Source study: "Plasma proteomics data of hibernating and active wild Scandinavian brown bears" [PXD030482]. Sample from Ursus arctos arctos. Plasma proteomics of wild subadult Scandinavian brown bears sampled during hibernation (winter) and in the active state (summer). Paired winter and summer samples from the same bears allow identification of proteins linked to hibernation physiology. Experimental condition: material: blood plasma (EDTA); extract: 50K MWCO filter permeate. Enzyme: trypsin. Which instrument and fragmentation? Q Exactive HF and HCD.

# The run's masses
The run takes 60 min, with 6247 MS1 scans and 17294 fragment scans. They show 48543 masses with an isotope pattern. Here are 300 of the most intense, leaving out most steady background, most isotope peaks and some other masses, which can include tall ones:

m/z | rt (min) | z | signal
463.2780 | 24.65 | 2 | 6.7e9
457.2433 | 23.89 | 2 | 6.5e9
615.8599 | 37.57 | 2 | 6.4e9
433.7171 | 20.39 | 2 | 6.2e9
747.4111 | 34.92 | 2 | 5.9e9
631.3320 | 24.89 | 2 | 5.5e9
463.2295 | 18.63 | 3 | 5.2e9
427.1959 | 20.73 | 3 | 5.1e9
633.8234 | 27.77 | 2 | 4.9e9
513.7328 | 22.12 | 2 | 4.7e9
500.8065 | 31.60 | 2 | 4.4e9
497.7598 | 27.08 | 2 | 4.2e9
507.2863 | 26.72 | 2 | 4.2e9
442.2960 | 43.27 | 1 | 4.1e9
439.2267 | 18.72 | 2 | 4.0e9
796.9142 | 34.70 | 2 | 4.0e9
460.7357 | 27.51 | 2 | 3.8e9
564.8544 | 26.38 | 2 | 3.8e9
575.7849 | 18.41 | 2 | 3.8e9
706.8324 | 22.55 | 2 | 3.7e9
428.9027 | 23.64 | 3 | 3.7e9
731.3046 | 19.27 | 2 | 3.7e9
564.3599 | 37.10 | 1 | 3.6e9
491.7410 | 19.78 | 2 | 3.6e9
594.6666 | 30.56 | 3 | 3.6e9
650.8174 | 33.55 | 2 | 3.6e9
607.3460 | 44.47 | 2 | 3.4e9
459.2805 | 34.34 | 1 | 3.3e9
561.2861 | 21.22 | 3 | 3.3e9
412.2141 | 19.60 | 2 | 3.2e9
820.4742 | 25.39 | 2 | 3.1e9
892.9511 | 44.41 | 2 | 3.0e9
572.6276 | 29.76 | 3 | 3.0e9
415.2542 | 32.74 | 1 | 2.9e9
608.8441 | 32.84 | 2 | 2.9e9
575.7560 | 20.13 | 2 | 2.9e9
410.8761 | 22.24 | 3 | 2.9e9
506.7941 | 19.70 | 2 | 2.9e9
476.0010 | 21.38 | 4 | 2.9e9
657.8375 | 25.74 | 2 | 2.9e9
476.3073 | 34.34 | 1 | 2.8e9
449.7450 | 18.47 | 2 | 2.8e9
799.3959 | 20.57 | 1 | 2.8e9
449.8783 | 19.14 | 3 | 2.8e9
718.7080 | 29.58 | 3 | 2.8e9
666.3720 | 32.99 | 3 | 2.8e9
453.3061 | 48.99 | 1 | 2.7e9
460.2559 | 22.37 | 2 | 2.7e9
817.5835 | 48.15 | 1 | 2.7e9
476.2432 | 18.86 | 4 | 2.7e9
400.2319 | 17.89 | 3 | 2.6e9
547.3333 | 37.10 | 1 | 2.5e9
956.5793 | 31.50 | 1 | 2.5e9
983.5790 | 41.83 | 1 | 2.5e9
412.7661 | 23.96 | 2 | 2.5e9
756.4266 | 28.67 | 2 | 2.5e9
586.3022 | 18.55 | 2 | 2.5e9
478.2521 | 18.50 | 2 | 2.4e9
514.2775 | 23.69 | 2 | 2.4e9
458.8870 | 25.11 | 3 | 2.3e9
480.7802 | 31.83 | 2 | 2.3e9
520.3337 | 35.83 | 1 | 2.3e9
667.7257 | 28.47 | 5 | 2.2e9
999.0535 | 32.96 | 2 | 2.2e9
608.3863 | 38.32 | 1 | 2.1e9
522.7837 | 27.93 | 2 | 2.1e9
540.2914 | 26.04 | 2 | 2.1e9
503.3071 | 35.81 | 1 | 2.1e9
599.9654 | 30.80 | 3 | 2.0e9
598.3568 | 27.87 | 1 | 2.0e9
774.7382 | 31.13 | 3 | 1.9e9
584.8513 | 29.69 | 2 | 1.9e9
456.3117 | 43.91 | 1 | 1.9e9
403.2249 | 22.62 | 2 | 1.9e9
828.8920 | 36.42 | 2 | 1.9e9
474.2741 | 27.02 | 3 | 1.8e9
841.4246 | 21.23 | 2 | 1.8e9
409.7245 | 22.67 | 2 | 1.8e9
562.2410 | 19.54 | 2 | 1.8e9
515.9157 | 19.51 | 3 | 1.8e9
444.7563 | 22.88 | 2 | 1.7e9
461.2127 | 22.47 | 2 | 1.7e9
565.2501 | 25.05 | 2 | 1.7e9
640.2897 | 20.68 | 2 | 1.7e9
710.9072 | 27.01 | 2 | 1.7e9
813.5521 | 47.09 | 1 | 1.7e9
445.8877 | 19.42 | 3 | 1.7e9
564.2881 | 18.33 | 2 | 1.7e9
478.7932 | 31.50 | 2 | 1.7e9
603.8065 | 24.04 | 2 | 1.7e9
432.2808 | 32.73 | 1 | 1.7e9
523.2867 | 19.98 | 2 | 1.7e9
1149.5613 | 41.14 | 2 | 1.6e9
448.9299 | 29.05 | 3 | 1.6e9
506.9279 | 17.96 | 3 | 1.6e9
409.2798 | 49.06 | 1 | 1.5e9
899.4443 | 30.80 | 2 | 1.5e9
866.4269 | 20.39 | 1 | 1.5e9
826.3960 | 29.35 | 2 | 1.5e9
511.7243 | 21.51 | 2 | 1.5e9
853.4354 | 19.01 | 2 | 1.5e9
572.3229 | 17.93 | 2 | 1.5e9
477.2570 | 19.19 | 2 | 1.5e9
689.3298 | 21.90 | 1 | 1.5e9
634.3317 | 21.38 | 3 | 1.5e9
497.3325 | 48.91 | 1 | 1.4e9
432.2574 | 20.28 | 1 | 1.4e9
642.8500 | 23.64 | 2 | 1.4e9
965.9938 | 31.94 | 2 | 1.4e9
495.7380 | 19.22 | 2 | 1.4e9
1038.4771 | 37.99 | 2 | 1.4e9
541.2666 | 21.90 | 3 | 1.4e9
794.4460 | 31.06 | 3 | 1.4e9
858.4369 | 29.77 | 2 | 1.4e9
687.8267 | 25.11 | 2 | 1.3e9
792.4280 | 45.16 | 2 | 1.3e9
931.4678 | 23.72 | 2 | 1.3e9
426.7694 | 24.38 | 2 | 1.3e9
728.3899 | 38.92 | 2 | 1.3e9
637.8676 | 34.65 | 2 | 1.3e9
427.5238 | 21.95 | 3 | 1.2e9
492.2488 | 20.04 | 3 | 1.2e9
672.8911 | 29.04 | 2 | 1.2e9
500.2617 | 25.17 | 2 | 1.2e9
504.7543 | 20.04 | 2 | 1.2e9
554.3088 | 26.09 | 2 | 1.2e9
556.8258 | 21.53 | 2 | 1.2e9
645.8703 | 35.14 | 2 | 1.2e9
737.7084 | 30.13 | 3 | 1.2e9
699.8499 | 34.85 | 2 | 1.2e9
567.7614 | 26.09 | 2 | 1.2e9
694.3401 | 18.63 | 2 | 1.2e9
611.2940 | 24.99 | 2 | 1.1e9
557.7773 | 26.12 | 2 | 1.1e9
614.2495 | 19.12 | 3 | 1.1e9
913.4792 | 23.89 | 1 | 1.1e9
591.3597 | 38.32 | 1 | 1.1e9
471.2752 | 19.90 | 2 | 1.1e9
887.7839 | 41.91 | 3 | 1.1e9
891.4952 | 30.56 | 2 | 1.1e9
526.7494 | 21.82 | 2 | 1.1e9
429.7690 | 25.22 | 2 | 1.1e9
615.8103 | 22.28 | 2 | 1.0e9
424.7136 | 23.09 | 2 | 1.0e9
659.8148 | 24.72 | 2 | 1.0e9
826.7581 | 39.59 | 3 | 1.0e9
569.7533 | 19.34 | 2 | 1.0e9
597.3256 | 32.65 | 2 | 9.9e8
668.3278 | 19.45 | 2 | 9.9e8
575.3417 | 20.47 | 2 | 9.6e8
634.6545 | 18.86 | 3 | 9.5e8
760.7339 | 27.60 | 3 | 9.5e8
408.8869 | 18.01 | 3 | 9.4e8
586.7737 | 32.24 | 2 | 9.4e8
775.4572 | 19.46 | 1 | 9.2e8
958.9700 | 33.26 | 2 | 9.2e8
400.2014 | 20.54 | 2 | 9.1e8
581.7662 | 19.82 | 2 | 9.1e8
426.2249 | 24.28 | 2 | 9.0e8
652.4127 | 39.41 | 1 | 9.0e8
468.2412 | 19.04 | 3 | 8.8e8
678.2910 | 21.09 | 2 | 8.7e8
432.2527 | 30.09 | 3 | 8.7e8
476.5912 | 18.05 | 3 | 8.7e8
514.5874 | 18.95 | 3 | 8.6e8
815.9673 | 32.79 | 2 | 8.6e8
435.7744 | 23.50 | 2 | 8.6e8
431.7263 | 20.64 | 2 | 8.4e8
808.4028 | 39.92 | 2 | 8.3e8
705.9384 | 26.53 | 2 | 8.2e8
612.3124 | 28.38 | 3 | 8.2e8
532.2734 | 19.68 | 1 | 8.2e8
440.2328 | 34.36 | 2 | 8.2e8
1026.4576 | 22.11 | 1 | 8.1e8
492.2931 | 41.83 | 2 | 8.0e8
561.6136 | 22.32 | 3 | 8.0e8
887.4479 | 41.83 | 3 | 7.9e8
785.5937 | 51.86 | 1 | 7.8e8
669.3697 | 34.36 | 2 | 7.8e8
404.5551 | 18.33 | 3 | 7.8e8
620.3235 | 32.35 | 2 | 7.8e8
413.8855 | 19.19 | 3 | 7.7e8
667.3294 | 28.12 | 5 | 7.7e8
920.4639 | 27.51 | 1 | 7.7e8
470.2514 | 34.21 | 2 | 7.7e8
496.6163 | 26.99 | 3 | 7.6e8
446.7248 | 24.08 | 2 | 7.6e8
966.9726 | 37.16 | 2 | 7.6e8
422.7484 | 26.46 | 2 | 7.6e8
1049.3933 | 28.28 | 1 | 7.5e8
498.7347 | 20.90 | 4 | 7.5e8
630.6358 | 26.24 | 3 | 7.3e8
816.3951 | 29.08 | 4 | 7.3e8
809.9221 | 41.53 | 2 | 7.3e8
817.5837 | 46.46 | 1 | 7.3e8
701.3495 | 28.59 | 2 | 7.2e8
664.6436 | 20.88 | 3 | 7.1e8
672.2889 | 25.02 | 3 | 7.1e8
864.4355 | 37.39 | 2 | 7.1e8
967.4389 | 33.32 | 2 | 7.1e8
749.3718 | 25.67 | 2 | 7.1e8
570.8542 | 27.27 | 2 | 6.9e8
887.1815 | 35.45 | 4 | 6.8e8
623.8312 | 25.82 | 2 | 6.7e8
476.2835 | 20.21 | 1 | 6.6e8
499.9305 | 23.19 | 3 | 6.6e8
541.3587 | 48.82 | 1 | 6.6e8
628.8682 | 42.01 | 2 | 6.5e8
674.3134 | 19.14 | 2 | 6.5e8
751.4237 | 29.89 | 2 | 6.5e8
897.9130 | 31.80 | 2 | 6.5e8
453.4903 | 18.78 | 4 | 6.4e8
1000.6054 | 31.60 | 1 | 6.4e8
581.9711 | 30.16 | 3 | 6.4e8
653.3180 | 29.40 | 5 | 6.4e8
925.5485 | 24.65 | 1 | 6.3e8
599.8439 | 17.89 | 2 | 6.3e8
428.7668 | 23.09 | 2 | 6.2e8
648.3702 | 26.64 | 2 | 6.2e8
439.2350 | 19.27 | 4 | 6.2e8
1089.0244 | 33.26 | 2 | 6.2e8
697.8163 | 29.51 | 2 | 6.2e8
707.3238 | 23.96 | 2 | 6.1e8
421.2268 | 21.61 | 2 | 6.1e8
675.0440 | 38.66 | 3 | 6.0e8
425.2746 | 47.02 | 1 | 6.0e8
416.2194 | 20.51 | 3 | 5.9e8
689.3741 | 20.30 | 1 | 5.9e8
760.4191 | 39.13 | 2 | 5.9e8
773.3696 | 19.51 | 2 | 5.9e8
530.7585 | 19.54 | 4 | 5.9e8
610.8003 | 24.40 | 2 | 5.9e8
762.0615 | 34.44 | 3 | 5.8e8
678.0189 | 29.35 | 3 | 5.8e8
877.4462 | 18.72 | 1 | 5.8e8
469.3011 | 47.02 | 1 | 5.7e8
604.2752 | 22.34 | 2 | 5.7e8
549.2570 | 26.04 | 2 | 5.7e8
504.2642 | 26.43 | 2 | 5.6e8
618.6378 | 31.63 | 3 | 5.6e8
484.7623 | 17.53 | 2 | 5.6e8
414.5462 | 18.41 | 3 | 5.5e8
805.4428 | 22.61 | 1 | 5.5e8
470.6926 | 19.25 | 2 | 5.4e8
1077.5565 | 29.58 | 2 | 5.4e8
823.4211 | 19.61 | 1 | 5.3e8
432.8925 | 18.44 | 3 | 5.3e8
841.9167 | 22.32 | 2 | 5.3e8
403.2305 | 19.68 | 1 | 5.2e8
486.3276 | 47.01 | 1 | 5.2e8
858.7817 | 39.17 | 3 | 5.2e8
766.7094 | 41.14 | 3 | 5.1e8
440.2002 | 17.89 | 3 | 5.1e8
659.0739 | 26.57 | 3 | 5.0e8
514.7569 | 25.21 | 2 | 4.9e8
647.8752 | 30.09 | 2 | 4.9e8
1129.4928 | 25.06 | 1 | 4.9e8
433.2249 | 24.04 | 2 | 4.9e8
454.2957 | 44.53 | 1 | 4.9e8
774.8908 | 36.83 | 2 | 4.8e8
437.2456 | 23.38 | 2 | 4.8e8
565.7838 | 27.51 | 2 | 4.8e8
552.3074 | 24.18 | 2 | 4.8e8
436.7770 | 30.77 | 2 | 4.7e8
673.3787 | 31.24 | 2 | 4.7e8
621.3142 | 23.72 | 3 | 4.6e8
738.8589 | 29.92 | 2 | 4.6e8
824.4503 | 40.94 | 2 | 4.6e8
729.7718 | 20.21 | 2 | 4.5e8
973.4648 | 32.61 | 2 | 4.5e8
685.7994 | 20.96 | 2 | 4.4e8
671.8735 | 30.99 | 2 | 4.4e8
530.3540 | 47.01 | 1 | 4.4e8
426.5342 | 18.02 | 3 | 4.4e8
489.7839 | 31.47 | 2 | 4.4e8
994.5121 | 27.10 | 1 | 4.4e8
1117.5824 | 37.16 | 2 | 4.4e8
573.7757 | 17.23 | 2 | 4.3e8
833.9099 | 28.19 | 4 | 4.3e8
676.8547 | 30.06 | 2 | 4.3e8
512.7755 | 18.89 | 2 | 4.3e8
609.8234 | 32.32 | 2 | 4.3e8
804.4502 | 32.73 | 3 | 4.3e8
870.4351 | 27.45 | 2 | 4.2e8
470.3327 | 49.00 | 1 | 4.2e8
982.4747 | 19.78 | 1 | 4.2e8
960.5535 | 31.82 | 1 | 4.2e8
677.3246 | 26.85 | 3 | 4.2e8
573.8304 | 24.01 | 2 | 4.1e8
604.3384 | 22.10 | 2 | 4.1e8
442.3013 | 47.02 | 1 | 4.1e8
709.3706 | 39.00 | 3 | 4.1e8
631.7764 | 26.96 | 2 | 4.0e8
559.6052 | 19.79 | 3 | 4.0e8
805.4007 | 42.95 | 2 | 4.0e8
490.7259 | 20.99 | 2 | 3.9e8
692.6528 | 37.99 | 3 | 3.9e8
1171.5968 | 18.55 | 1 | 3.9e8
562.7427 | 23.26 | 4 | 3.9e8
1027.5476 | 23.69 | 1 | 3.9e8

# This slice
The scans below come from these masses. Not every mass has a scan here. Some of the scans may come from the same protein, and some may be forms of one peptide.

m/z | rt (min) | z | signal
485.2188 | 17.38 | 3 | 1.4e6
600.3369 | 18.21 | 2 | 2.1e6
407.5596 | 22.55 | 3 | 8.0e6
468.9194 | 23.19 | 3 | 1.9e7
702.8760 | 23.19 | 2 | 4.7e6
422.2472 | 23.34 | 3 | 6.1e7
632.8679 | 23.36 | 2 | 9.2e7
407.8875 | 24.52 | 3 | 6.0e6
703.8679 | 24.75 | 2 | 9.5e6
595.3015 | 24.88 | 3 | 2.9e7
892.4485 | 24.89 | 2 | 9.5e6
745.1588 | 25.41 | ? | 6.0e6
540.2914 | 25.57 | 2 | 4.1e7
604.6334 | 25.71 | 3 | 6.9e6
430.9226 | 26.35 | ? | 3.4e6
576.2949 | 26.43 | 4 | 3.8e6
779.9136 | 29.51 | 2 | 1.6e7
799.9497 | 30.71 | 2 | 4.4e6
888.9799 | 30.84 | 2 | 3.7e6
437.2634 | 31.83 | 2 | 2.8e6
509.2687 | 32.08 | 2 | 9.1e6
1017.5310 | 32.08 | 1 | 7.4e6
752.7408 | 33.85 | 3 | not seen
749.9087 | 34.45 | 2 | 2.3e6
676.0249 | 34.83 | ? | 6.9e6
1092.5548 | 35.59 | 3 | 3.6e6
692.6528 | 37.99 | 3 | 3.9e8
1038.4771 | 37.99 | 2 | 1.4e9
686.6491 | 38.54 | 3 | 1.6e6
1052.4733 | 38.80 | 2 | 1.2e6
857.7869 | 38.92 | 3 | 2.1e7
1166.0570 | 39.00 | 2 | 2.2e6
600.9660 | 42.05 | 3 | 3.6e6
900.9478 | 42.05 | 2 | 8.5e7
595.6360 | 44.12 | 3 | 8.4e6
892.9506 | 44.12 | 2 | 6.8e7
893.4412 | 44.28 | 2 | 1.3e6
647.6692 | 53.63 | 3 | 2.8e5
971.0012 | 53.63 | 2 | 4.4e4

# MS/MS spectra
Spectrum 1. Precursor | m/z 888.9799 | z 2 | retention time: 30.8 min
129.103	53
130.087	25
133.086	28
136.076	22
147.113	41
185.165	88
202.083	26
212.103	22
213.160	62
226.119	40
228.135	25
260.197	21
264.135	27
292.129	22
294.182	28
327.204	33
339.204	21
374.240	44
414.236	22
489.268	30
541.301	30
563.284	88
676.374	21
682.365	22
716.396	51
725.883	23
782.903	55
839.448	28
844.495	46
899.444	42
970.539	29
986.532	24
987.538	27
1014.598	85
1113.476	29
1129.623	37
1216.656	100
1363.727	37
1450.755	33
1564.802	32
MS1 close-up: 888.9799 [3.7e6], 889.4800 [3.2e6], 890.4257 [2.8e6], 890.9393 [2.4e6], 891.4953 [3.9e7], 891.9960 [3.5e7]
Ranked matches: {"VLNSFSDGLKNLDNLK": "high"}
From: Hemoglobin subunit beta (HBB, P68011, Ursus maritimus) (or a close relative)
Peak identities: y1-H2O = 129.10, y1-NH3 = 130.09, y1 = 147.11, a2 = 185.17, internal NS = 202.08, b2 = 213.16, internal LN = 228.14, y2 = 260.20, b3 = 327.20, y3 = 374.24, b4 = 414.24, y4 = 489.27, y12++ = 682.37, y6 = 716.40, y13++ = 725.88, y14++ = 782.90, y15++ = 839.45, y7 = 844.50, y9 = 1014.60, y10 = 1129.62, y11 = 1216.66, y12 = 1363.73, y13 = 1450.76, y14 = 1564.80

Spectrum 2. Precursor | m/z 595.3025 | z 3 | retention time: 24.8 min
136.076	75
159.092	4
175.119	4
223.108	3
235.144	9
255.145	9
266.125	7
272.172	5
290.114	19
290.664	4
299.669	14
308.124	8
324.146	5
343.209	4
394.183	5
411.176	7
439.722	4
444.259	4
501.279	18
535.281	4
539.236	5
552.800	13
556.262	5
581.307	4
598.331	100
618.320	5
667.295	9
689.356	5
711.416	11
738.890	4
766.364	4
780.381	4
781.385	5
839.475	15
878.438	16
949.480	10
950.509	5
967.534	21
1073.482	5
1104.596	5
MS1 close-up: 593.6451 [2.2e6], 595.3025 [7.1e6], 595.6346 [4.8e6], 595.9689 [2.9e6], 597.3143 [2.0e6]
Ranked matches: {"GSYVSWHQQLPGTAPR": "high"}
From: Ig-like domain-containing protein (A0A452RJH1, Ursus americanus)
Peak identities: Y immonium = 136.08, W immonium = 159.09, y1 = 175.12, y2-NH3 = 255.15, internal HQ = 266.13, y2 = 272.17, b3-H2O = 290.11, y6-H2O++ = 290.66, y6++ = 299.67, b3 = 308.12, internal WH = 324.15, y3 = 343.21, internal HQQ = 394.18, internal SWH = 411.18, y4 = 444.26, y5 = 501.28, internal SWHQ = 539.24, y10++ = 552.80, y6-NH3 = 581.31, y6 = 598.33, y12++ = 689.36, y7 = 711.42, y13++ = 738.89, y8 = 839.48, y9-NH3 = 950.51, y9 = 967.53, b9 = 1073.48, y10 = 1104.60

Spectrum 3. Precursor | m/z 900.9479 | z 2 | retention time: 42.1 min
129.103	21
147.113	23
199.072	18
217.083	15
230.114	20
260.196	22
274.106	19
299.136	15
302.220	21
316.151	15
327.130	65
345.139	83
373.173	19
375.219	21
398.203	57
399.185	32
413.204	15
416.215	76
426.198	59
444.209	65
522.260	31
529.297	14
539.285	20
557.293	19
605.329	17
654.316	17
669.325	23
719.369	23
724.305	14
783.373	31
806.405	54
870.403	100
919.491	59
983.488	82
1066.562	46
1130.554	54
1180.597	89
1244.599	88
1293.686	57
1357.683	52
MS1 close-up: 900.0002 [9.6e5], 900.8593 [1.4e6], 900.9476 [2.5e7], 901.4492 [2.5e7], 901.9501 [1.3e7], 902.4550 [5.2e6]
Ranked matches: {"AGTDVINFLSNFM[Oxidation]DLK": "high"}
From: Apolipoprotein A-II (APOA2, A0A384CVS6, Ursus maritimus)
Peak identities: y1-H2O = 129.10, y1 = 147.11, internal TD-H2O = 199.07, internal TD = 217.08, b3 = 230.11, y2 = 260.20, internal GTD = 274.11, internal TDV = 316.15, b4-H2O = 327.13, b4 = 345.14, internal GTDV = 373.17, a5 = 416.22, b5-H2O = 426.20, b5 = 444.21, y4 = 522.26, a6 = 529.30, b6-H2O = 539.29, b6 = 557.29, y5-CH4SO = 605.33, y5 = 669.33, y6-CH4SO = 719.37, y6 = 783.37, y7-CH4SO = 806.41, y7 = 870.40, y8-CH4SO = 919.49, y8 = 983.49, y9-CH4SO = 1066.56, y9 = 1130.55, y10-CH4SO = 1180.60, y10 = 1244.60, y11-CH4SO = 1293.69, y11 = 1357.68

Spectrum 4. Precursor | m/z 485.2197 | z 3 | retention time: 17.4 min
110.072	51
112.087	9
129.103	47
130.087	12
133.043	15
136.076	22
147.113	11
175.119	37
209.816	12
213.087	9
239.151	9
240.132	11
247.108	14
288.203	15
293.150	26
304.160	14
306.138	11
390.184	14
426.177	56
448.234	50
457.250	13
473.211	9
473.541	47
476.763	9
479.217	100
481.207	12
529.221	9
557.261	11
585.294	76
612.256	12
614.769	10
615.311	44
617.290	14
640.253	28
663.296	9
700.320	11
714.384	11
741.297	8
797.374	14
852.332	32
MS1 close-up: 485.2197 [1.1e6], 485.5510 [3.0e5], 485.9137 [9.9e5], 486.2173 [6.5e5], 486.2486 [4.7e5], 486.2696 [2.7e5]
Ranked matches: {"QPDRC[Carbamidomethyl]PDHC[Carbamidomethyl]LR": "high"}
From: Apolipoprotein A-II (APOA2, A0A384CVS6, Ursus maritimus)
Peak identities: H immonium = 110.07, R-NH3 immonium = 112.09, C(cam) immonium = 133.04, y1 = 175.12, internal PD = 213.09, y2 = 288.20, y4++ = 293.15, y6-H2O++ = 390.18, b7-H2O++ = 426.18, y3 = 448.23, p-H2O+++ = 479.22, internal PDRC[Carbamidomethyl] = 529.22, y8++ = 557.26, y4 = 585.29, y9++ = 614.77, b5-NH3 = 640.25, y10++ = 663.30, y5 = 700.32, internal PDRC[Carbamidomethyl]PD = 741.30, y6 = 797.37, b7-NH3 = 852.33

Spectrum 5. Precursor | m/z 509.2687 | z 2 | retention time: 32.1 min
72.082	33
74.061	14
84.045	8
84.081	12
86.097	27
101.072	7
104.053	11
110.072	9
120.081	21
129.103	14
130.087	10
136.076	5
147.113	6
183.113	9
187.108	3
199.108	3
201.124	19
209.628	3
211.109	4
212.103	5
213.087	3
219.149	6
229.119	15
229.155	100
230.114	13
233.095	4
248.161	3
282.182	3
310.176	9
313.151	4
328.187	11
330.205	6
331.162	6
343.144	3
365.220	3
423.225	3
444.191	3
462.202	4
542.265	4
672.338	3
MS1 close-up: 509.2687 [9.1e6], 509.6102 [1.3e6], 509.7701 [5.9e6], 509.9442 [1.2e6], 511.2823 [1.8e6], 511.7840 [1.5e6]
Ranked matches: {"EVVMTQTPL": "fairly high"}
From: Ig-like domain-containing protein (A0A452R8L2, Ursus americanus)
Peak identities: V immonium = 72.08, T immonium = 74.06, E-H2O immonium = 84.05, L/I immonium = 86.10, Q immonium = 101.07, M immonium = 104.05, internal TP = 199.11, a2 = 201.12, b2-H2O = 211.11, internal TQ-H2O = 212.10, b2 = 229.12, y2 = 229.16, internal TQ = 230.11, internal MT = 233.10, b3-H2O = 310.18, internal TQT-H2O = 313.15, b3 = 328.19, y3 = 330.21, internal TQT = 331.16, internal MTQT = 462.20, b5-H2O = 542.27, y6-H2O = 672.34

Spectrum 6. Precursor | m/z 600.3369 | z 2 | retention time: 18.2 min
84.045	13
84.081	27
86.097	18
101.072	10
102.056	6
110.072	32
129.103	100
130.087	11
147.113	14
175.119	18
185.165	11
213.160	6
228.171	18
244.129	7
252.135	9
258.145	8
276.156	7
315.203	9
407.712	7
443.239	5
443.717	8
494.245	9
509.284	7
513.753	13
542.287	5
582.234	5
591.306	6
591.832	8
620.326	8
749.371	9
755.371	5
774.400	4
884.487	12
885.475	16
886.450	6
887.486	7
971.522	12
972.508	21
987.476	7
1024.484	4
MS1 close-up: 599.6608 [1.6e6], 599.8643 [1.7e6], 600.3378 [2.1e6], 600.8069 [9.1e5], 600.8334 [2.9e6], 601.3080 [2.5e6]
Ranked matches: {"VKSPELQ[Deamidated]AQAK": "very low", "VKSPELQAQ[Deamidated]AK": "very low"}
Localization is not certain.
From: Apolipoprotein A-II (APOA2, A0A384CVS6, Ursus maritimus), if the peptide is right
Peak identities for the first candidate: E-H2O immonium = 84.05, K-NH3 immonium = 84.08, L/I immonium = 86.10, Q immonium = 101.07, E immonium = 102.06, y1-H2O = 129.10, y1-NH3 = 130.09, y1 = 147.11, b2 = 228.17, b3 = 315.20, y8++ = 443.24, y10-NH3++ = 542.29, p-NH3++ = 591.83, y8 = 885.48, y9 = 972.51

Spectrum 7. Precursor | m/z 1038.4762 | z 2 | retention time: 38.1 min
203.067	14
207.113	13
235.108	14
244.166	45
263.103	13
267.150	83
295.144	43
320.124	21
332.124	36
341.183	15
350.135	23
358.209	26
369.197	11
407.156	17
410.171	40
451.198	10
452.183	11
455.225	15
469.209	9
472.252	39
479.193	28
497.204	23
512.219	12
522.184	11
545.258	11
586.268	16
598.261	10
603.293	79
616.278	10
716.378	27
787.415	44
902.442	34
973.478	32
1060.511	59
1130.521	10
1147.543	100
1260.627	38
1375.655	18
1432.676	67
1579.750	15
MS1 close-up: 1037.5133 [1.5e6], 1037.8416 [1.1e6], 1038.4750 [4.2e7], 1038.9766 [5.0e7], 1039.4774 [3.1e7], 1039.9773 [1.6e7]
Ranked matches: {"FFDSFGDLSSADAIMNNPK": "high"}
From: Hemoglobin subunit beta (HBB, P68011, Ursus maritimus) (or a close relative)
Peak identities: internal DS = 203.07, internal SF-CO = 207.11, internal SF = 235.11, y2 = 244.17, internal FD = 263.10, a2 = 267.15, b2 = 295.14, internal FGD = 320.12, internal FDS-H2O = 332.12, y3-NH3 = 341.18, internal FDS = 350.14, y3 = 358.21, internal DSFG = 407.16, b3 = 410.17, y4-NH3 = 455.23, a4 = 469.21, y4 = 472.25, b4-H2O = 479.19, b4 = 497.20, y5-NH3 = 586.27, y5 = 603.29, y6 = 716.38, y7 = 787.42, y8 = 902.44, y9 = 973.48, y10 = 1060.51, y11-NH3 = 1130.52, y11 = 1147.54, y12 = 1260.63, y13 = 1375.66, y14 = 1432.68, y15 = 1579.75

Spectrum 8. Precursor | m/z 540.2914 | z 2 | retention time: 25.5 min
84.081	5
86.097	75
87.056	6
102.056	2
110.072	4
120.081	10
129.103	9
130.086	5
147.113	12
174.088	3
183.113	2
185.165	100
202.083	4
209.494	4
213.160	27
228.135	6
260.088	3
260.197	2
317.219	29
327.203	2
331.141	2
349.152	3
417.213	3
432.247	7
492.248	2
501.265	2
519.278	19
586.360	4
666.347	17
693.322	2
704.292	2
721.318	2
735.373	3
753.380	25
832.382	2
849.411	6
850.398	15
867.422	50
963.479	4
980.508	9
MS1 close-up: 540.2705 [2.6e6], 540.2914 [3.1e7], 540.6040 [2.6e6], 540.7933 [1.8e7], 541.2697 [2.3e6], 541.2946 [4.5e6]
Against scan 1, the neutral mass is about 697.38 Da lighter. Shared peaks include scan 1's b2, b3, y1 and y2. Shifted by that mass: scan 1's y9 to 317.22 (y3 here), y10 to 432.25 (y4 here), y11 to 519.28 (y5 here), y12 to 666.35 (y6 here), y13 to 753.38 (y7 here).
Ranked matches: {"VLNSFSDGLK": "high"}
From: Hemoglobin subunit beta (HBB, P68011, Ursus maritimus) (or a close relative)
Peak identities: K-NH3 immonium = 84.08, L/I immonium = 86.10, N immonium = 87.06, F immonium = 120.08, y1-H2O = 129.10, y1-NH3 = 130.09, y1 = 147.11, internal NS-CO = 174.09, a2 = 185.17, internal NS = 202.08, b2 = 213.16, internal LN = 228.14, internal SDG = 260.09, y2 = 260.20, y3 = 317.22, b3 = 327.20, internal NSF-H2O = 331.14, internal NSF = 349.15, y4 = 432.25, y5-H2O = 501.27, y5 = 519.28, y6 = 666.35, y7-H2O = 735.37, y7 = 753.38, y8-H2O = 849.41, y8-NH3 = 850.40, y8 = 867.42, y9-NH3 = 963.48, y9 = 980.51

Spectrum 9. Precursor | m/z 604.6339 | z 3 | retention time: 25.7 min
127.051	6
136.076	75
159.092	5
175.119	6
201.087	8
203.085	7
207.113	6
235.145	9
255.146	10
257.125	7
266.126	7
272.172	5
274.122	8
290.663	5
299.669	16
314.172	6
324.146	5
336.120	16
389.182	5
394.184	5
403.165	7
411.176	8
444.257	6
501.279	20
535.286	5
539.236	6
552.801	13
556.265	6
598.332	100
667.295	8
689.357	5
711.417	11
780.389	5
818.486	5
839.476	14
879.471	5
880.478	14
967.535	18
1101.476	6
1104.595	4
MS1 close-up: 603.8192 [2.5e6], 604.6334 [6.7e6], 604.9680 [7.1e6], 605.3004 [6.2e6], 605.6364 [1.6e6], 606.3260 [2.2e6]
Compared with scan 2, this peptide measures about 27.99 Da heavier. Shared peaks include scan 2's y6, y6++, y7, y8, y9, y10, y10++ and y12++. Moved by the same mass: scan 2's b3 to 336.12, b9 to 1101.48.
Ranked matches: {"[Formyl]-GSYVSWHQQLPGTAPR": "low", "GS[Formyl]YVSWHQQLPGTAPR": "very low"}
Localization is not certain.
From: Ig-like domain-containing protein (A0A452RJH1, Ursus americanus)
Peak identities for the first candidate: Y immonium = 136.08, W immonium = 159.09, y1 = 175.12, y2-NH3 = 255.15, internal QQ = 257.13, internal HQ = 266.13, y2 = 272.17, internal SW = 274.12, y6-H2O++ = 290.66, y6++ = 299.67, internal WH = 324.15, b3 = 336.12, internal HQQ = 394.18, internal SWH = 411.18, y4 = 444.26, y5 = 501.28, internal SWHQ = 539.24, y10++ = 552.80, y6 = 598.33, y12++ = 689.36, y7 = 711.42, y8 = 839.48, y9 = 967.54, b9 = 1101.48, y10 = 1104.60

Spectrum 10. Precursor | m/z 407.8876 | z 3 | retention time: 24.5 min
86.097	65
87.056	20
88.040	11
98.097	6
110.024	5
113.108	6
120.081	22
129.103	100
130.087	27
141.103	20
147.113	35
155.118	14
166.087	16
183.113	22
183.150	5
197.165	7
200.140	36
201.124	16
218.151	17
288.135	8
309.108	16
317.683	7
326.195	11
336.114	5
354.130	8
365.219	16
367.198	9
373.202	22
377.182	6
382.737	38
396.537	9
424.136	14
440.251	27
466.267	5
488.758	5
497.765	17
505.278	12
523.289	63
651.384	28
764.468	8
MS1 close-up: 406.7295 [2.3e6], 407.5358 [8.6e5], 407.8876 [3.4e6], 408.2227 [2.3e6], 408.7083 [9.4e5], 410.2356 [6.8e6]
Ranked matches: {"NLDN[Deamidated]LKGTFAK": "high"}
From: Hemoglobin subunit beta (HBB, P68011, Ursus maritimus) (or a close relative)
Peak identities: L/I immonium = 86.10, a1 = 87.06, D immonium = 88.04, F immonium = 120.08, y1-H2O = 129.10, y1-NH3 = 130.09, y1 = 147.11, y3++ = 183.11, a2 = 200.14, y2-NH3 = 201.12, y2 = 218.15, y6-NH3++ = 317.68, y6++ = 326.20, y3 = 365.22, internal GTFA = 377.18, y7++ = 382.74, y8++ = 440.25, y4 = 466.27, y9-H2O++ = 488.76, y9++ = 497.77, y5-H2O = 505.28, y5 = 523.29, y6 = 651.38, y7 = 764.47

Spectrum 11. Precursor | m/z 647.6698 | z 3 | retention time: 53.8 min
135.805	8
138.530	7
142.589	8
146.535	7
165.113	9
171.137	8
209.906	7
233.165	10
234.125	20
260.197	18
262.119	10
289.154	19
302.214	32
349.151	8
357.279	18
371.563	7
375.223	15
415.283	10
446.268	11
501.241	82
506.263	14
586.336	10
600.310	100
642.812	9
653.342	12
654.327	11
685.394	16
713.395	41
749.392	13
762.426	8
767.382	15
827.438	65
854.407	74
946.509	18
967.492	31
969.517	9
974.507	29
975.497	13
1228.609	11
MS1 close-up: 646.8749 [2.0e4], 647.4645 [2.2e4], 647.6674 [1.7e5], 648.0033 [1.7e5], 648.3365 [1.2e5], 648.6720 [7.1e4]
Ranked matches: {"RAGTDVINFLSNFMDLK": "high"}
From: Apolipoprotein A-II (APOA2, A0A384CVS6, Ursus maritimus)
Peak identities: internal NF-CO = 234.13, y2 = 260.20, internal NF = 262.12, internal SNF = 349.15, y3 = 375.22, b5 = 501.24, y4 = 506.26, b6 = 600.31, a7 = 685.39, b7 = 713.40, y6 = 767.38, b8 = 827.44, y7 = 854.41, a9 = 946.51, y8 = 967.49, b9 = 974.51, y10 = 1228.61

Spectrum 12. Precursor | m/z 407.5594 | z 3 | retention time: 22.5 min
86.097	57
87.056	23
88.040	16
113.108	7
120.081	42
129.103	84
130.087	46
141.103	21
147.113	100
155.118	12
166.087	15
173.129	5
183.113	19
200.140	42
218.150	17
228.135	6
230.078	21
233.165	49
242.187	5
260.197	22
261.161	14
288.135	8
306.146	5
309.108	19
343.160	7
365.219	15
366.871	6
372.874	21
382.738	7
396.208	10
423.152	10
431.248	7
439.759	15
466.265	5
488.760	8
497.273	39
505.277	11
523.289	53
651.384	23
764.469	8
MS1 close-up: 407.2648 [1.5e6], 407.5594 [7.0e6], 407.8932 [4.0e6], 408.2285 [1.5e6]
Relative to scan 10, the neutral mass is about 0.98 Da lighter. Recurring here: scan 10's y2, y3, y3++, y4, y5, y6, y7 and y7++. Moved by the same mass, divided by the ion's charge: that scan's y8++ to 439.76, y9++ to 497.27.
Ranked matches: {"NLDNLKGTFAK": "high"}
From: Hemoglobin subunit beta (HBB, P68011, Ursus maritimus) (or a close relative)
Peak identities: L/I immonium = 86.10, a1 = 87.06, D immonium = 88.04, F immonium = 120.08, y1-H2O = 129.10, y1-NH3 = 130.09, y1 = 147.11, y3++ = 183.11, a2 = 200.14, y2 = 218.15, b2 = 228.14, internal DN = 230.08, internal LK = 242.19, internal GTF-H2O = 288.14, internal GTF = 306.15, b3 = 343.16, y3 = 365.22, y7++ = 382.74, y8-NH3++ = 431.25, y8++ = 439.76, y4 = 466.27, y9-NH3++ = 488.76, y9++ = 497.27, y5-H2O = 505.28, y5 = 523.29, y6 = 651.38, y7 = 764.47

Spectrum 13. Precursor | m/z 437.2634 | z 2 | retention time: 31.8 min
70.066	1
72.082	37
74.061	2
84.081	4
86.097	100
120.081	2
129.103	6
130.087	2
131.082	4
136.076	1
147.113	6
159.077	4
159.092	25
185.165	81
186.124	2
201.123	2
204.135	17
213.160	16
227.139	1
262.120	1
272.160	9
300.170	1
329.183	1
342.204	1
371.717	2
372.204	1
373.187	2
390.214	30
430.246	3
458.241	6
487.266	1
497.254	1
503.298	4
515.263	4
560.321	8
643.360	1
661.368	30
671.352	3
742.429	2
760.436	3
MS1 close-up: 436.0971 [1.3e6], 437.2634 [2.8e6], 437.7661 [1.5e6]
Ranked matches: {"LVTGLWGK": "high"}
From: Hemoglobin subunit beta (HBB, P68011, Ursus maritimus) (or a close relative)
Peak identities: V immonium = 72.08, T immonium = 74.06, K-NH3 immonium = 84.08, L/I immonium = 86.10, y1-H2O = 129.10, y1-NH3 = 130.09, internal TG-CO = 131.08, y1 = 147.11, internal TG = 159.08, W immonium = 159.09, a2 = 185.17, y2-H2O = 186.12, internal VT = 201.12, y2 = 204.14, b2 = 213.16, internal TGL = 272.16, internal LW = 300.17, y7-H2O++ = 371.72, y3-H2O = 372.20, y3-NH3 = 373.19, y3 = 390.21, internal TGLW = 458.24, y4 = 503.30, y5 = 560.32, y6-H2O = 643.36, y6 = 661.37, y7-H2O = 742.43, y7 = 760.44

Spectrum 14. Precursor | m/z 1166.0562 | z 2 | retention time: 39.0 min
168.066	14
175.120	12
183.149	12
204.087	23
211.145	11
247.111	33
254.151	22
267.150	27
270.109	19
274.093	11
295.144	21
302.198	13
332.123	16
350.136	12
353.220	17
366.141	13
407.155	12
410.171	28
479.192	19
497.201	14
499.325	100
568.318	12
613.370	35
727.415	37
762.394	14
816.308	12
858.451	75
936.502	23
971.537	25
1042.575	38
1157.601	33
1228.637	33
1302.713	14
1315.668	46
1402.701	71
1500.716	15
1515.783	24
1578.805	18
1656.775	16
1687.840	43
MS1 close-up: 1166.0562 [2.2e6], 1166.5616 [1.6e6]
Against scan 7, the neutral mass is about 255.16 Da heavier. The peaks in common include scan 7's b2, b3 and b4. Moved by the same mass: that scan's y2 to 499.33 (y4 here), y3 to 613.37 (y5 here), y4 to 727.42 (y6 here), y5 to 858.45 (y7 here), y6 to 971.54 (y8 here).
Ranked matches: {"FFDSFGDLSSADAIMNNPK[Formyl]VK": "fairly high"}
From: Hemoglobin subunit beta (HBB, P68011, Ursus maritimus) (or a close relative)
Peak identities: internal PK[Formyl] = 254.15, a2 = 267.15, b2 = 295.14, internal FDS-H2O = 332.12, internal FDS = 350.14, internal PK[Formyl]V = 353.22, internal DSFG = 407.16, b3 = 410.17, b4-H2O = 479.19, b4 = 497.20, y4 = 499.33, y5 = 613.37, y6 = 727.42, y7 = 858.45, y8 = 971.54, y9 = 1042.58, y10 = 1157.60, y11 = 1228.64, y12 = 1315.67, y13 = 1402.70, y14 = 1515.78, y16 = 1687.84

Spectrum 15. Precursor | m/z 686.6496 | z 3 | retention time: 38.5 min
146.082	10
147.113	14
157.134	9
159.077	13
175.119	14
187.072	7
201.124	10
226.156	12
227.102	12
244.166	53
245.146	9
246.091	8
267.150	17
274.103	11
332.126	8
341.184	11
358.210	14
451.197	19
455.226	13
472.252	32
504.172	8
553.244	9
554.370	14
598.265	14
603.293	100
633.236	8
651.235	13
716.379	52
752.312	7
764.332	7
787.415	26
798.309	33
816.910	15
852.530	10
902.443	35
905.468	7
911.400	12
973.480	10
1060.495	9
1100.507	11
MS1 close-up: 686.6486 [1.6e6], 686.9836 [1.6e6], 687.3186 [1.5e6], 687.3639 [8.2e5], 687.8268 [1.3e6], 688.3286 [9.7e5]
Ranked matches: {"FFD[Dehydrated]SFGDLSSADAIMNNPK": "very low", "FFDSFGD[Dehydrated]LSSADAIMNNPK": "very low", "FFDS[Dehydrated]FGDLSSADAIMNNPK": "very low"}
Localization is not certain.
From: Hemoglobin subunit beta (HBB, P68011, Ursus maritimus) (or a close relative)
Peak identities for the first candidate: y1 = 147.11, internal SA = 159.08, internal AD = 187.07, internal LS = 201.12, y2-H2O = 226.16, y2 = 244.17, internal MN = 246.09, a2 = 267.15, internal SAD = 274.10, internal FD[Dehydrated]S = 332.13, y3-NH3 = 341.18, y3 = 358.21, y4-NH3 = 455.23, y4 = 472.25, y5 = 603.29, y6 = 716.38, y7 = 787.42, b7 = 798.31, y8 = 902.44, b8 = 911.40, y9 = 973.48

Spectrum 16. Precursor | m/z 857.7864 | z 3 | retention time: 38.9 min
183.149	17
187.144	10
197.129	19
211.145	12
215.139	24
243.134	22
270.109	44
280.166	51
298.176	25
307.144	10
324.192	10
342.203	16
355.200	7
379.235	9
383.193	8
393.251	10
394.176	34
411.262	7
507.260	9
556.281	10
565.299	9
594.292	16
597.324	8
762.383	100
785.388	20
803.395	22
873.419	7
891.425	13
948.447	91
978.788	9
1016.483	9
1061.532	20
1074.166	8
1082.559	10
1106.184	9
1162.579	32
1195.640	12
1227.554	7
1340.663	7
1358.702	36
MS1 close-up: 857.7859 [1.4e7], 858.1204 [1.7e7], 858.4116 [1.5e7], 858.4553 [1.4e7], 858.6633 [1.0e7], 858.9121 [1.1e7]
Ranked matches: {"EIVMTQTPLSLPVTLGEPASISC[Carbamidomethyl]K": "high"}
From: a variant or close relative of Ig-like domain-containing protein (A0A452R8L2, Ursus americanus)
Peak identities: internal PL-CO = 183.15, internal PV = 197.13, internal PL = 211.15, a2 = 215.14, b2 = 243.13, internal PLS-H2O = 280.17, internal PLS = 298.18, y2 = 307.14, b3-H2O = 324.19, b3 = 342.20, y3 = 394.18, internal PLSL = 411.26, y4 = 507.26, b5-H2O = 556.28, y5 = 594.29, internal PVTLGE = 597.32, y7 = 762.38, b7-H2O = 785.39, b7 = 803.40, y8-H2O = 873.42, y8 = 891.43, y9 = 948.45, y10 = 1061.53, b10-H2O = 1082.56, y11 = 1162.58, b11-H2O = 1195.64, y13 = 1358.70

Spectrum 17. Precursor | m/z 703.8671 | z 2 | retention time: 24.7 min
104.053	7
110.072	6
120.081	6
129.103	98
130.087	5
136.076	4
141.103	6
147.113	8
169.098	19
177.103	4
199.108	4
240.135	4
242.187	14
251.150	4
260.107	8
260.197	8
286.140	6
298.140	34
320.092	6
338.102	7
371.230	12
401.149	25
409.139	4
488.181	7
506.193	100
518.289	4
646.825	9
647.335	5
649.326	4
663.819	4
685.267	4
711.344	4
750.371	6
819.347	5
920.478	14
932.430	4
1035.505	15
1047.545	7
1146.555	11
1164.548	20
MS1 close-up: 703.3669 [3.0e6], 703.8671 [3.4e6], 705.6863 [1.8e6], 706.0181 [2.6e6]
Ranked matches: {"LQEN[Deamidated]GLTMEELK as its M+1 isotope": "fairly high"}
From: Complement component 4 binding protein beta (C4BPB, A0A452S6F2, Ursus americanus)
Peak identities: M immonium = 104.05, y1-H2O = 129.10, y1-NH3 = 130.09, y1 = 147.11, y2-H2O = 242.19, y2 = 260.20, internal N[Deamidated]GL = 286.14, y3-H2O = 371.23, y5 = 649.33, y6 = 750.37, y8 = 920.48, y9 = 1035.51, y10 = 1164.55

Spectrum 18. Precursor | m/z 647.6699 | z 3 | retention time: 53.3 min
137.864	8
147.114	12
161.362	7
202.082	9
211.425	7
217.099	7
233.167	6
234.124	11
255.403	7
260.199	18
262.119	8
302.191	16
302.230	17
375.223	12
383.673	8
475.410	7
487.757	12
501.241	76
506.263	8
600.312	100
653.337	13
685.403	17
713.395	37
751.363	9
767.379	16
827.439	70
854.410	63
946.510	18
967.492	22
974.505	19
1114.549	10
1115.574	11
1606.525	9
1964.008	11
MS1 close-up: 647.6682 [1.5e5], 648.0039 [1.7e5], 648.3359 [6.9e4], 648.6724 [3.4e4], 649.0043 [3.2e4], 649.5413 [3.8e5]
The same precursor as scan 11. Shared peaks include that scan's b8, b9, y2, y3, y4, y6, y7 and y8.
Ranked matches: {"RAGTDVINFLSNFMDLK": "high"}
From: Apolipoprotein A-II (APOA2, A0A384CVS6, Ursus maritimus)
Peak identities: y1 = 147.11, internal SN = 202.08, internal NF-CO = 234.12, y2 = 260.20, internal NF = 262.12, y3 = 375.22, b9++ = 487.76, b5 = 501.24, y4 = 506.26, b6 = 600.31, y5 = 653.34, a7 = 685.40, b7 = 713.40, y6 = 767.38, b8 = 827.44, y7 = 854.41, a9 = 946.51, y8 = 967.49, b9 = 974.51, y9 = 1114.55

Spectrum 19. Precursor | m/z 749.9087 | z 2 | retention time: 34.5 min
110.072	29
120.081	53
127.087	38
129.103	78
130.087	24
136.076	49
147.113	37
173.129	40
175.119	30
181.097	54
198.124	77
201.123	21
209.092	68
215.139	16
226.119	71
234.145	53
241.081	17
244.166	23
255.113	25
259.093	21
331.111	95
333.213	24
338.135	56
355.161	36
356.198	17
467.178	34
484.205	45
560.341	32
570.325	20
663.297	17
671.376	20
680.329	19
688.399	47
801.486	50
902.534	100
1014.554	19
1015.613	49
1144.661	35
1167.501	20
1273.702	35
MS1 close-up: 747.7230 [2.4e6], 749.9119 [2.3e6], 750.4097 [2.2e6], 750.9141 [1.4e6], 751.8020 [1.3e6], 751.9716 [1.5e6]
Ranked matches: {"[Delta:H(2)C(2)]-QAEELTLQNLVSK": "medium"}
From: Apolipoprotein A-II (APOA2, A0A384CVS6, Ursus maritimus), if the peptide is right
Peak identities: a1 = 127.09, y1-H2O = 129.10, y1-NH3 = 130.09, y1 = 147.11, a2 = 198.12, b2-NH3 = 209.09, internal LT = 215.14, b2 = 226.12, y2 = 234.15, internal EE-H2O = 241.08, internal EE = 259.09, y3 = 333.21, b3-NH3 = 338.14, b3 = 355.16, b4-NH3 = 467.18, b4 = 484.21, y5 = 560.34, y6-NH3 = 671.38, b6-H2O = 680.33, y6 = 688.40, y7 = 801.49, y8 = 902.53, y9 = 1015.61, y10 = 1144.66, y11 = 1273.70

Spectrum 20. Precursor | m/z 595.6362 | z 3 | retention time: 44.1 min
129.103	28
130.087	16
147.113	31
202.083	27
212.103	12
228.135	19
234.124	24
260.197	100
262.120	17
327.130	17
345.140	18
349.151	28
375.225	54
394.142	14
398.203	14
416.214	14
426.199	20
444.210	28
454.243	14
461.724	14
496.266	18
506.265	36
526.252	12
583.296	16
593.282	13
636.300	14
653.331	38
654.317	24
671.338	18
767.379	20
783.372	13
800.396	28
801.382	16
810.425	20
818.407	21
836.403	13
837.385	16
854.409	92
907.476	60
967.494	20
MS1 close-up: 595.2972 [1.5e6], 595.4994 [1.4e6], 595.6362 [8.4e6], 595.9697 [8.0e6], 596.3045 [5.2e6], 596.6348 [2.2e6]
Relative to scan 3, this peptide measures about 15.99 Da lighter. The peaks in common include scan 3's b4, b5, y1 and y2. Shifted by that mass: that scan's y4 to 506.27, y5 to 653.33, y6 to 767.38, y7 to 854.41, y8 to 967.49.
Ranked matches: {"AGTDVINFLSNFMDLK": "high"}
From: Apolipoprotein A-II (APOA2, A0A384CVS6, Ursus maritimus)
Peak identities: y1-H2O = 129.10, y1-NH3 = 130.09, y1 = 147.11, internal SN = 202.08, b3-H2O = 212.10, internal IN = 228.14, internal NF-CO = 234.12, y2 = 260.20, internal NF = 262.12, b4-H2O = 327.13, b4 = 345.14, internal SNF = 349.15, y3 = 375.23, internal FMD = 394.14, a5 = 416.21, b5-H2O = 426.20, b5 = 444.21, y4 = 506.27, y5 = 653.33, b7-NH3 = 654.32, b7 = 671.34, y6 = 767.38, b8-H2O = 800.40, b8-NH3 = 801.38, b8 = 818.41, y7-H2O = 836.40, y7-NH3 = 837.39, y7 = 854.41, y8 = 967.49

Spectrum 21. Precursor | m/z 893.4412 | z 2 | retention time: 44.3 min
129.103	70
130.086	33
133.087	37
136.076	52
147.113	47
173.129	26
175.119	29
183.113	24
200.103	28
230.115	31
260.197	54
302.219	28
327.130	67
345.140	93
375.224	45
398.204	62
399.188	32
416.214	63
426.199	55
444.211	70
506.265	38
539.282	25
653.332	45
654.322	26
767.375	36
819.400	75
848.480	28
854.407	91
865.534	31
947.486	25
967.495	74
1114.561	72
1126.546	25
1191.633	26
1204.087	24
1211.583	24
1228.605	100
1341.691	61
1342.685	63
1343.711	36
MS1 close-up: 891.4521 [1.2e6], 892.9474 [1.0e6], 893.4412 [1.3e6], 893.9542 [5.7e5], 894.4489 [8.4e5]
Ranked matches: {"AGTDVINFLSNFMDLK as its M+1 isotope": "low", "AGTDVIN[Deamidated]FLSNFMDLK": "very low"}
The extra dalton could be deamidation or an isotope peak.
From: Apolipoprotein A-II (APOA2, A0A384CVS6, Ursus maritimus), if the peptide is right
Peak identities for the first candidate: y1-H2O = 129.10, y1-NH3 = 130.09, y1 = 147.11, b3 = 230.12, y2 = 260.20, b4-H2O = 327.13, b4 = 345.14, y3 = 375.22, a5 = 416.21, b5-H2O = 426.20, b5 = 444.21, y4 = 506.27, b6-H2O = 539.28, y5 = 653.33, y6 = 767.38, y7 = 854.41, y8 = 967.50, y9 = 1114.56, y10-NH3 = 1211.58, y10 = 1228.61, y11 = 1341.69, y11 13C = 1342.69

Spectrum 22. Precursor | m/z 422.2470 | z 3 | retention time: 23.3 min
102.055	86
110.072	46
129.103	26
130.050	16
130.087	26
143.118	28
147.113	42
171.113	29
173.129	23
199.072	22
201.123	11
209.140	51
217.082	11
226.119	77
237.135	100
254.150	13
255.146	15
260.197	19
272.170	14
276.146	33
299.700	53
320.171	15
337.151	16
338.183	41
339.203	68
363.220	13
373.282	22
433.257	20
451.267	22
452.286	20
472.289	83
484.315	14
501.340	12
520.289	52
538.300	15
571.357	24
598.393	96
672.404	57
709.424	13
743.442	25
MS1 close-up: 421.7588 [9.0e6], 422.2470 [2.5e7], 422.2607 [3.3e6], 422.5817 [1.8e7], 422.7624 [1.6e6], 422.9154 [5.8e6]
Ranked matches: {"HVTLSEPQIIK": "high"}
From: Beta-2-microglobulin (B2M, A0A452RW07, Ursus americanus)
Peak identities: E immonium = 102.06, H immonium = 110.07, y1-H2O = 129.10, y1-NH3 = 130.09, y1 = 147.11, internal VT-CO = 173.13, internal SE-H2O = 199.07, internal VT = 201.12, a2 = 209.14, internal SE = 217.08, internal PQ = 226.12, b2 = 237.14, y2 = 260.20, y5++ = 299.70, b3-H2O = 320.17, b3 = 338.18, internal PQI = 339.20, y3 = 373.28, b4-H2O = 433.26, b4 = 451.27, internal PQII = 452.29, y4-NH3 = 484.32, y4 = 501.34, b5-H2O = 520.29, b5 = 538.30, y5 = 598.39, y6-H2O = 709.42

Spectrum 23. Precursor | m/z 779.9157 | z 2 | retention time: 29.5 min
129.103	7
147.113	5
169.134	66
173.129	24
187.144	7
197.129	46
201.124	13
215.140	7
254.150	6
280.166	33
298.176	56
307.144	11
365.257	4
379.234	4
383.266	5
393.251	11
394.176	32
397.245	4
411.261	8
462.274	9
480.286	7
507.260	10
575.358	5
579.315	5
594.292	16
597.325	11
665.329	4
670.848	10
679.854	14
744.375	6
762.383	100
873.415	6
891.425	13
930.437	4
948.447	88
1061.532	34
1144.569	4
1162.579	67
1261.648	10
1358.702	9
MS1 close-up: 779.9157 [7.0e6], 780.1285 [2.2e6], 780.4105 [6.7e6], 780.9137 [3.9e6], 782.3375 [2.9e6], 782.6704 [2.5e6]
Against scan 16, this peptide measures about 1012.52 Da lighter. Shared peaks include scan 16's y4, y5, y7, y8, y9, y10, y11 and y13.
Ranked matches: {"SLPVTLGEPASISC[Carbamidomethyl]K": "high"}
From: Ig-like domain-containing protein (A0A452R8L2, Ursus americanus)
Peak identities: y1-H2O = 129.10, y1 = 147.11, internal PV-CO = 169.13, a2 = 173.13, internal TL-CO = 187.14, internal PV = 197.13, b2 = 201.12, internal TL = 215.14, b3-H2O = 280.17, b3 = 298.18, y2 = 307.14, b4-H2O = 379.23, y3 = 394.18, b4 = 397.25, internal LPVT = 411.26, b5-H2O = 480.29, y4 = 507.26, y5 = 594.29, internal PVTLGE = 597.33, y6 = 665.33, y13-H2O++ = 670.85, y13++ = 679.85, y7-H2O = 744.38, y7 = 762.38, y8-H2O = 873.42, y8 = 891.43, y9-H2O = 930.44, y9 = 948.45, y10 = 1061.53, y11-H2O = 1144.57, y11 = 1162.58, y12 = 1261.65, y13 = 1358.70

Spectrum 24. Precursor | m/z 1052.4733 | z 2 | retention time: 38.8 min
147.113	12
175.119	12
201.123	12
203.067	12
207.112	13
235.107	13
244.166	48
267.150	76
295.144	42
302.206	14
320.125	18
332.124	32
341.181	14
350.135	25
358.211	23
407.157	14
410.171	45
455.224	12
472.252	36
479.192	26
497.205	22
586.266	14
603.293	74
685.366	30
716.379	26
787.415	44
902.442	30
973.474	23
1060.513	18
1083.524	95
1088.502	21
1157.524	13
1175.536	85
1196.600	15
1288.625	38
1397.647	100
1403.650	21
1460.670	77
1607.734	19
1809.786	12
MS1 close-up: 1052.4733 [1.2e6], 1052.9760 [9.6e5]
Ranked matches: {"FFDSFGDLS[Formyl]SADAIMNNPK": "low", "FFDSFGDLSS[Formyl]ADAIMNNPK": "low"}
Localization is not certain.
From: Hemoglobin subunit beta (HBB, P68011, Ursus maritimus) (or a close relative)
Peak identities for the first candidate: y1 = 147.11, internal DS = 203.07, internal SF-CO = 207.11, internal SF = 235.11, y2 = 244.17, a2 = 267.15, b2 = 295.14, internal FGD = 320.13, internal FDS-H2O = 332.12, y3-NH3 = 341.18, internal FDS = 350.14, y3 = 358.21, internal DSFG = 407.16, b3 = 410.17, y4-NH3 = 455.22, y4 = 472.25, b4-H2O = 479.19, b4 = 497.21, y5-NH3 = 586.27, y5 = 603.29, y6 = 716.38, y7 = 787.42, y8 = 902.44, y9 = 973.47, y10 = 1060.51, y11-H2O = 1157.52, y11 = 1175.54, y12 = 1288.63, y13 = 1403.65, y14 = 1460.67, y15 = 1607.73, y17 = 1809.79

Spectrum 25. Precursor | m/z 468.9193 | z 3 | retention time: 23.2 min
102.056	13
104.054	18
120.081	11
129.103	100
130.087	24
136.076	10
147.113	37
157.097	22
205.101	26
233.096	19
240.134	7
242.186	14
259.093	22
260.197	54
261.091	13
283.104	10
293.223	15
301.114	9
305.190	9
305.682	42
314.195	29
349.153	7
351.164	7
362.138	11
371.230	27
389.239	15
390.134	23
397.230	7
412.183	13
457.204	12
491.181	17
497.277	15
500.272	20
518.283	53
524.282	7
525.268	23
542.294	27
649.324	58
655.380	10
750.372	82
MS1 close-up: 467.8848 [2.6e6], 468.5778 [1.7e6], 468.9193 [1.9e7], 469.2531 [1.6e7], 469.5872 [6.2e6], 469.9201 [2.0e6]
Ranked matches: {"LKENGLTMEELK": "high"}
From: a variant or close relative of Complement component 4 binding protein beta (C4BPB, A0A452S6F2, Ursus americanus)
Peak identities: E immonium = 102.06, M immonium = 104.05, y1-H2O = 129.10, y1-NH3 = 130.09, y1 = 147.11, internal TM-CO = 205.10, internal TM = 233.10, b2 = 242.19, internal EE = 259.09, y2 = 260.20, internal ME = 261.09, internal ENG-H2O = 283.10, internal ENG = 301.11, internal TME = 362.14, b3 = 371.23, y3 = 389.24, internal MEE = 390.13, internal TMEE = 491.18, y4-H2O = 500.27, y4 = 518.28, b5-H2O = 524.28, b5-NH3 = 525.27, b5 = 542.29, y5 = 649.32, b6 = 655.38, y6 = 750.37

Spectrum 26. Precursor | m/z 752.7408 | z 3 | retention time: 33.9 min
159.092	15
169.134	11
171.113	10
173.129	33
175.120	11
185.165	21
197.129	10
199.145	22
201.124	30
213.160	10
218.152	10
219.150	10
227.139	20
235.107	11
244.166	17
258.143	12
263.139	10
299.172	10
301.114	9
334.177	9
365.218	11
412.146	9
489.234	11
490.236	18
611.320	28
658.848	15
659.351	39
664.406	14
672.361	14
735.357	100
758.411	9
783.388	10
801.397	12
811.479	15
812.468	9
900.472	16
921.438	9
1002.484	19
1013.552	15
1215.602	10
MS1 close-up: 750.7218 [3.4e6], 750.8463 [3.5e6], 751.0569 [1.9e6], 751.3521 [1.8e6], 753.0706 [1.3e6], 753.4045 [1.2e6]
Ranked matches: {"SLVTGLWGKVNVDEVGGEALGR": "fairly high"}
From: Hemoglobin subunit beta (HBB, P68011, Ursus maritimus) (or a close relative)
Peak identities: W immonium = 159.09, a2 = 173.13, y1 = 175.12, b2 = 201.12, y7 = 659.35, y8 = 758.41, y10 = 1002.48, y12 = 1215.60

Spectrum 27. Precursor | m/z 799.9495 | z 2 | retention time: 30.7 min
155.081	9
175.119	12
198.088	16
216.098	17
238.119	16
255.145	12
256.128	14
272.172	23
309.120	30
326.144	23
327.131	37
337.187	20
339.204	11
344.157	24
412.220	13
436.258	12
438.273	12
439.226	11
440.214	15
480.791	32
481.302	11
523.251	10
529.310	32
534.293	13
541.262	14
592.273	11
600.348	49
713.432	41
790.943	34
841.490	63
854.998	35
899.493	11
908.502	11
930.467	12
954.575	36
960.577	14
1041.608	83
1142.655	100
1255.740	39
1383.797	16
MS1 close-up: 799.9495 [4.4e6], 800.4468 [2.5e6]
Ranked matches: {"QSQLTSLQIAGSLPR": "high"}
From: LRRCT domain-containing protein (A0A452QF24, Ursus americanus)
Peak identities: y1 = 175.12, b2-H2O = 198.09, b2 = 216.10, y2-NH3 = 255.15, y2 = 272.17, b3-H2O = 326.14, b3-NH3 = 327.13, b3 = 344.16, b4-H2O = 439.23, b4-NH3 = 440.21, y5 = 529.31, b5-NH3 = 541.26, y6 = 600.35, y7 = 713.43, p-H2O++ = 790.94, y8 = 841.49, y9 = 954.58, y10 = 1041.61, y11 = 1142.66, y12 = 1255.74, y13 = 1383.80

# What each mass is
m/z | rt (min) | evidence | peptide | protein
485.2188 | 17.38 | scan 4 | QPDRC[Carbamidomethyl]PDHC[Carbamidomethyl]LR | APOA2
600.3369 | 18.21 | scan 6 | VKSPELQ[Deamidated]AQAK (only a guess) | APOA2, if the peptide is right
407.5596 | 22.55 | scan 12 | NLDNLKGTFAK | HBB (or a close relative)
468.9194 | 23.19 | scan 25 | LKENGLTMEELK | a variant or close relative of C4BPB
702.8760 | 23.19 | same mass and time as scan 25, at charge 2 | LKENGLTMEELK | a variant or close relative of C4BPB
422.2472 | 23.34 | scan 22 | HVTLSEPQIIK | B2M
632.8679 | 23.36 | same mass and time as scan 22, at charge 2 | HVTLSEPQIIK | B2M
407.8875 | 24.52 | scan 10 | NLDN[Deamidated]LKGTFAK | HBB (or a close relative)
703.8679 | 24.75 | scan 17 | LQEN[Deamidated]GLTMEELK as its M+1 isotope | C4BPB
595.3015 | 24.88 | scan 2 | GSYVSWHQQLPGTAPR | Ig-like domain-containing protein (A0A452RJH1)
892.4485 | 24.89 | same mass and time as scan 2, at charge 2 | GSYVSWHQQLPGTAPR | Ig-like domain-containing protein (A0A452RJH1)
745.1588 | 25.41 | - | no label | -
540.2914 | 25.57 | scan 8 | VLNSFSDGLK | HBB (or a close relative)
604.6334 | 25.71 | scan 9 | [Formyl]-GSYVSWHQQLPGTAPR (site uncertain) | Ig-like domain-containing protein (A0A452RJH1)
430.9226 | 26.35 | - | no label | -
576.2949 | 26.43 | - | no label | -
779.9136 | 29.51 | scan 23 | SLPVTLGEPASISC[Carbamidomethyl]K | Ig-like domain-containing protein (A0A452R8L2)
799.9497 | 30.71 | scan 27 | QSQLTSLQIAGSLPR | LRRCT domain-containing protein (A0A452QF24)
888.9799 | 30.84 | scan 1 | VLNSFSDGLKNLDNLK | HBB (or a close relative)
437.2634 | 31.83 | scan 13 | LVTGLWGK | HBB (or a close relative)
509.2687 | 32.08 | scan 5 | EVVMTQTPL | Ig-like domain-containing protein (A0A452R8L2)
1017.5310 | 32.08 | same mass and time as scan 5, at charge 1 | EVVMTQTPL | Ig-like domain-containing protein (A0A452R8L2)
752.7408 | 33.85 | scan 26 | SLVTGLWGKVNVDEVGGEALGR | HBB (or a close relative)
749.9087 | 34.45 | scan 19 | [Delta:H(2)C(2)]-QAEELTLQNLVSK (uncertain) | APOA2, if the peptide is right
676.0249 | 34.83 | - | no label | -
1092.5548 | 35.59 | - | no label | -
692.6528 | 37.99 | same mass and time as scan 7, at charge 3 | FFDSFGDLSSADAIMNNPK | HBB (or a close relative)
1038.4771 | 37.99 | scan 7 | FFDSFGDLSSADAIMNNPK | HBB (or a close relative)
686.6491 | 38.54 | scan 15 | FFD[Dehydrated]SFGDLSSADAIMNNPK (site uncertain) | HBB (or a close relative)
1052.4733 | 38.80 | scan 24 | FFDSFGDLS[Formyl]SADAIMNNPK (site uncertain) | HBB (or a close relative)
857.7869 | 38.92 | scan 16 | EIVMTQTPLSLPVTLGEPASISC[Carbamidomethyl]K | a variant or close relative of Ig-like domain-containing protein (A0A452R8L2)
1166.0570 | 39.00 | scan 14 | FFDSFGDLSSADAIMNNPK[Formyl]VK | HBB (or a close relative)
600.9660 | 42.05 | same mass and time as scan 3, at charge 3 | AGTDVINFLSNFM[Oxidation]DLK | APOA2
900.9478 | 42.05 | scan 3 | AGTDVINFLSNFM[Oxidation]DLK | APOA2
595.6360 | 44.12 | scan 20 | AGTDVINFLSNFMDLK | APOA2
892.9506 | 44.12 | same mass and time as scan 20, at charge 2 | AGTDVINFLSNFMDLK | APOA2
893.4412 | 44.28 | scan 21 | AGTDVINFLSNFMDLK as its M+1 isotope (uncertain) | APOA2, if the peptide is right
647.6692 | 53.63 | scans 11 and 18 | RAGTDVINFLSNFMDLK | APOA2
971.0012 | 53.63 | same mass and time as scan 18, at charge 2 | RAGTDVINFLSNFMDLK | APOA2

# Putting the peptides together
- Scans 1, 7, 8, 10, 12, 13, 14, 15, 24 and 26: 7 peptides of Hemoglobin subunit beta (HBB, P68011, Ursus maritimus). These scans cover residues 9-30, 41-61 and 67-87 of its 146 residues.
- Scans 3, 4, 11, 18 and 20: 3 peptides of Apolipoprotein A-II (APOA2, A0A384CVS6, Ursus maritimus). These scans cover residues 78-94 and 96-106 of its 111 residues. Scans 6, 19 and 21 may belong here too.
- Scans 5, 16 and 23: 3 peptides of Ig-like domain-containing protein (A0A452R8L2, Ursus americanus) or of its close relatives.
- Scans 17 and 25: 2 peptides of Complement component 4 binding protein beta (C4BPB, A0A452S6F2, Ursus americanus) or of its close relatives.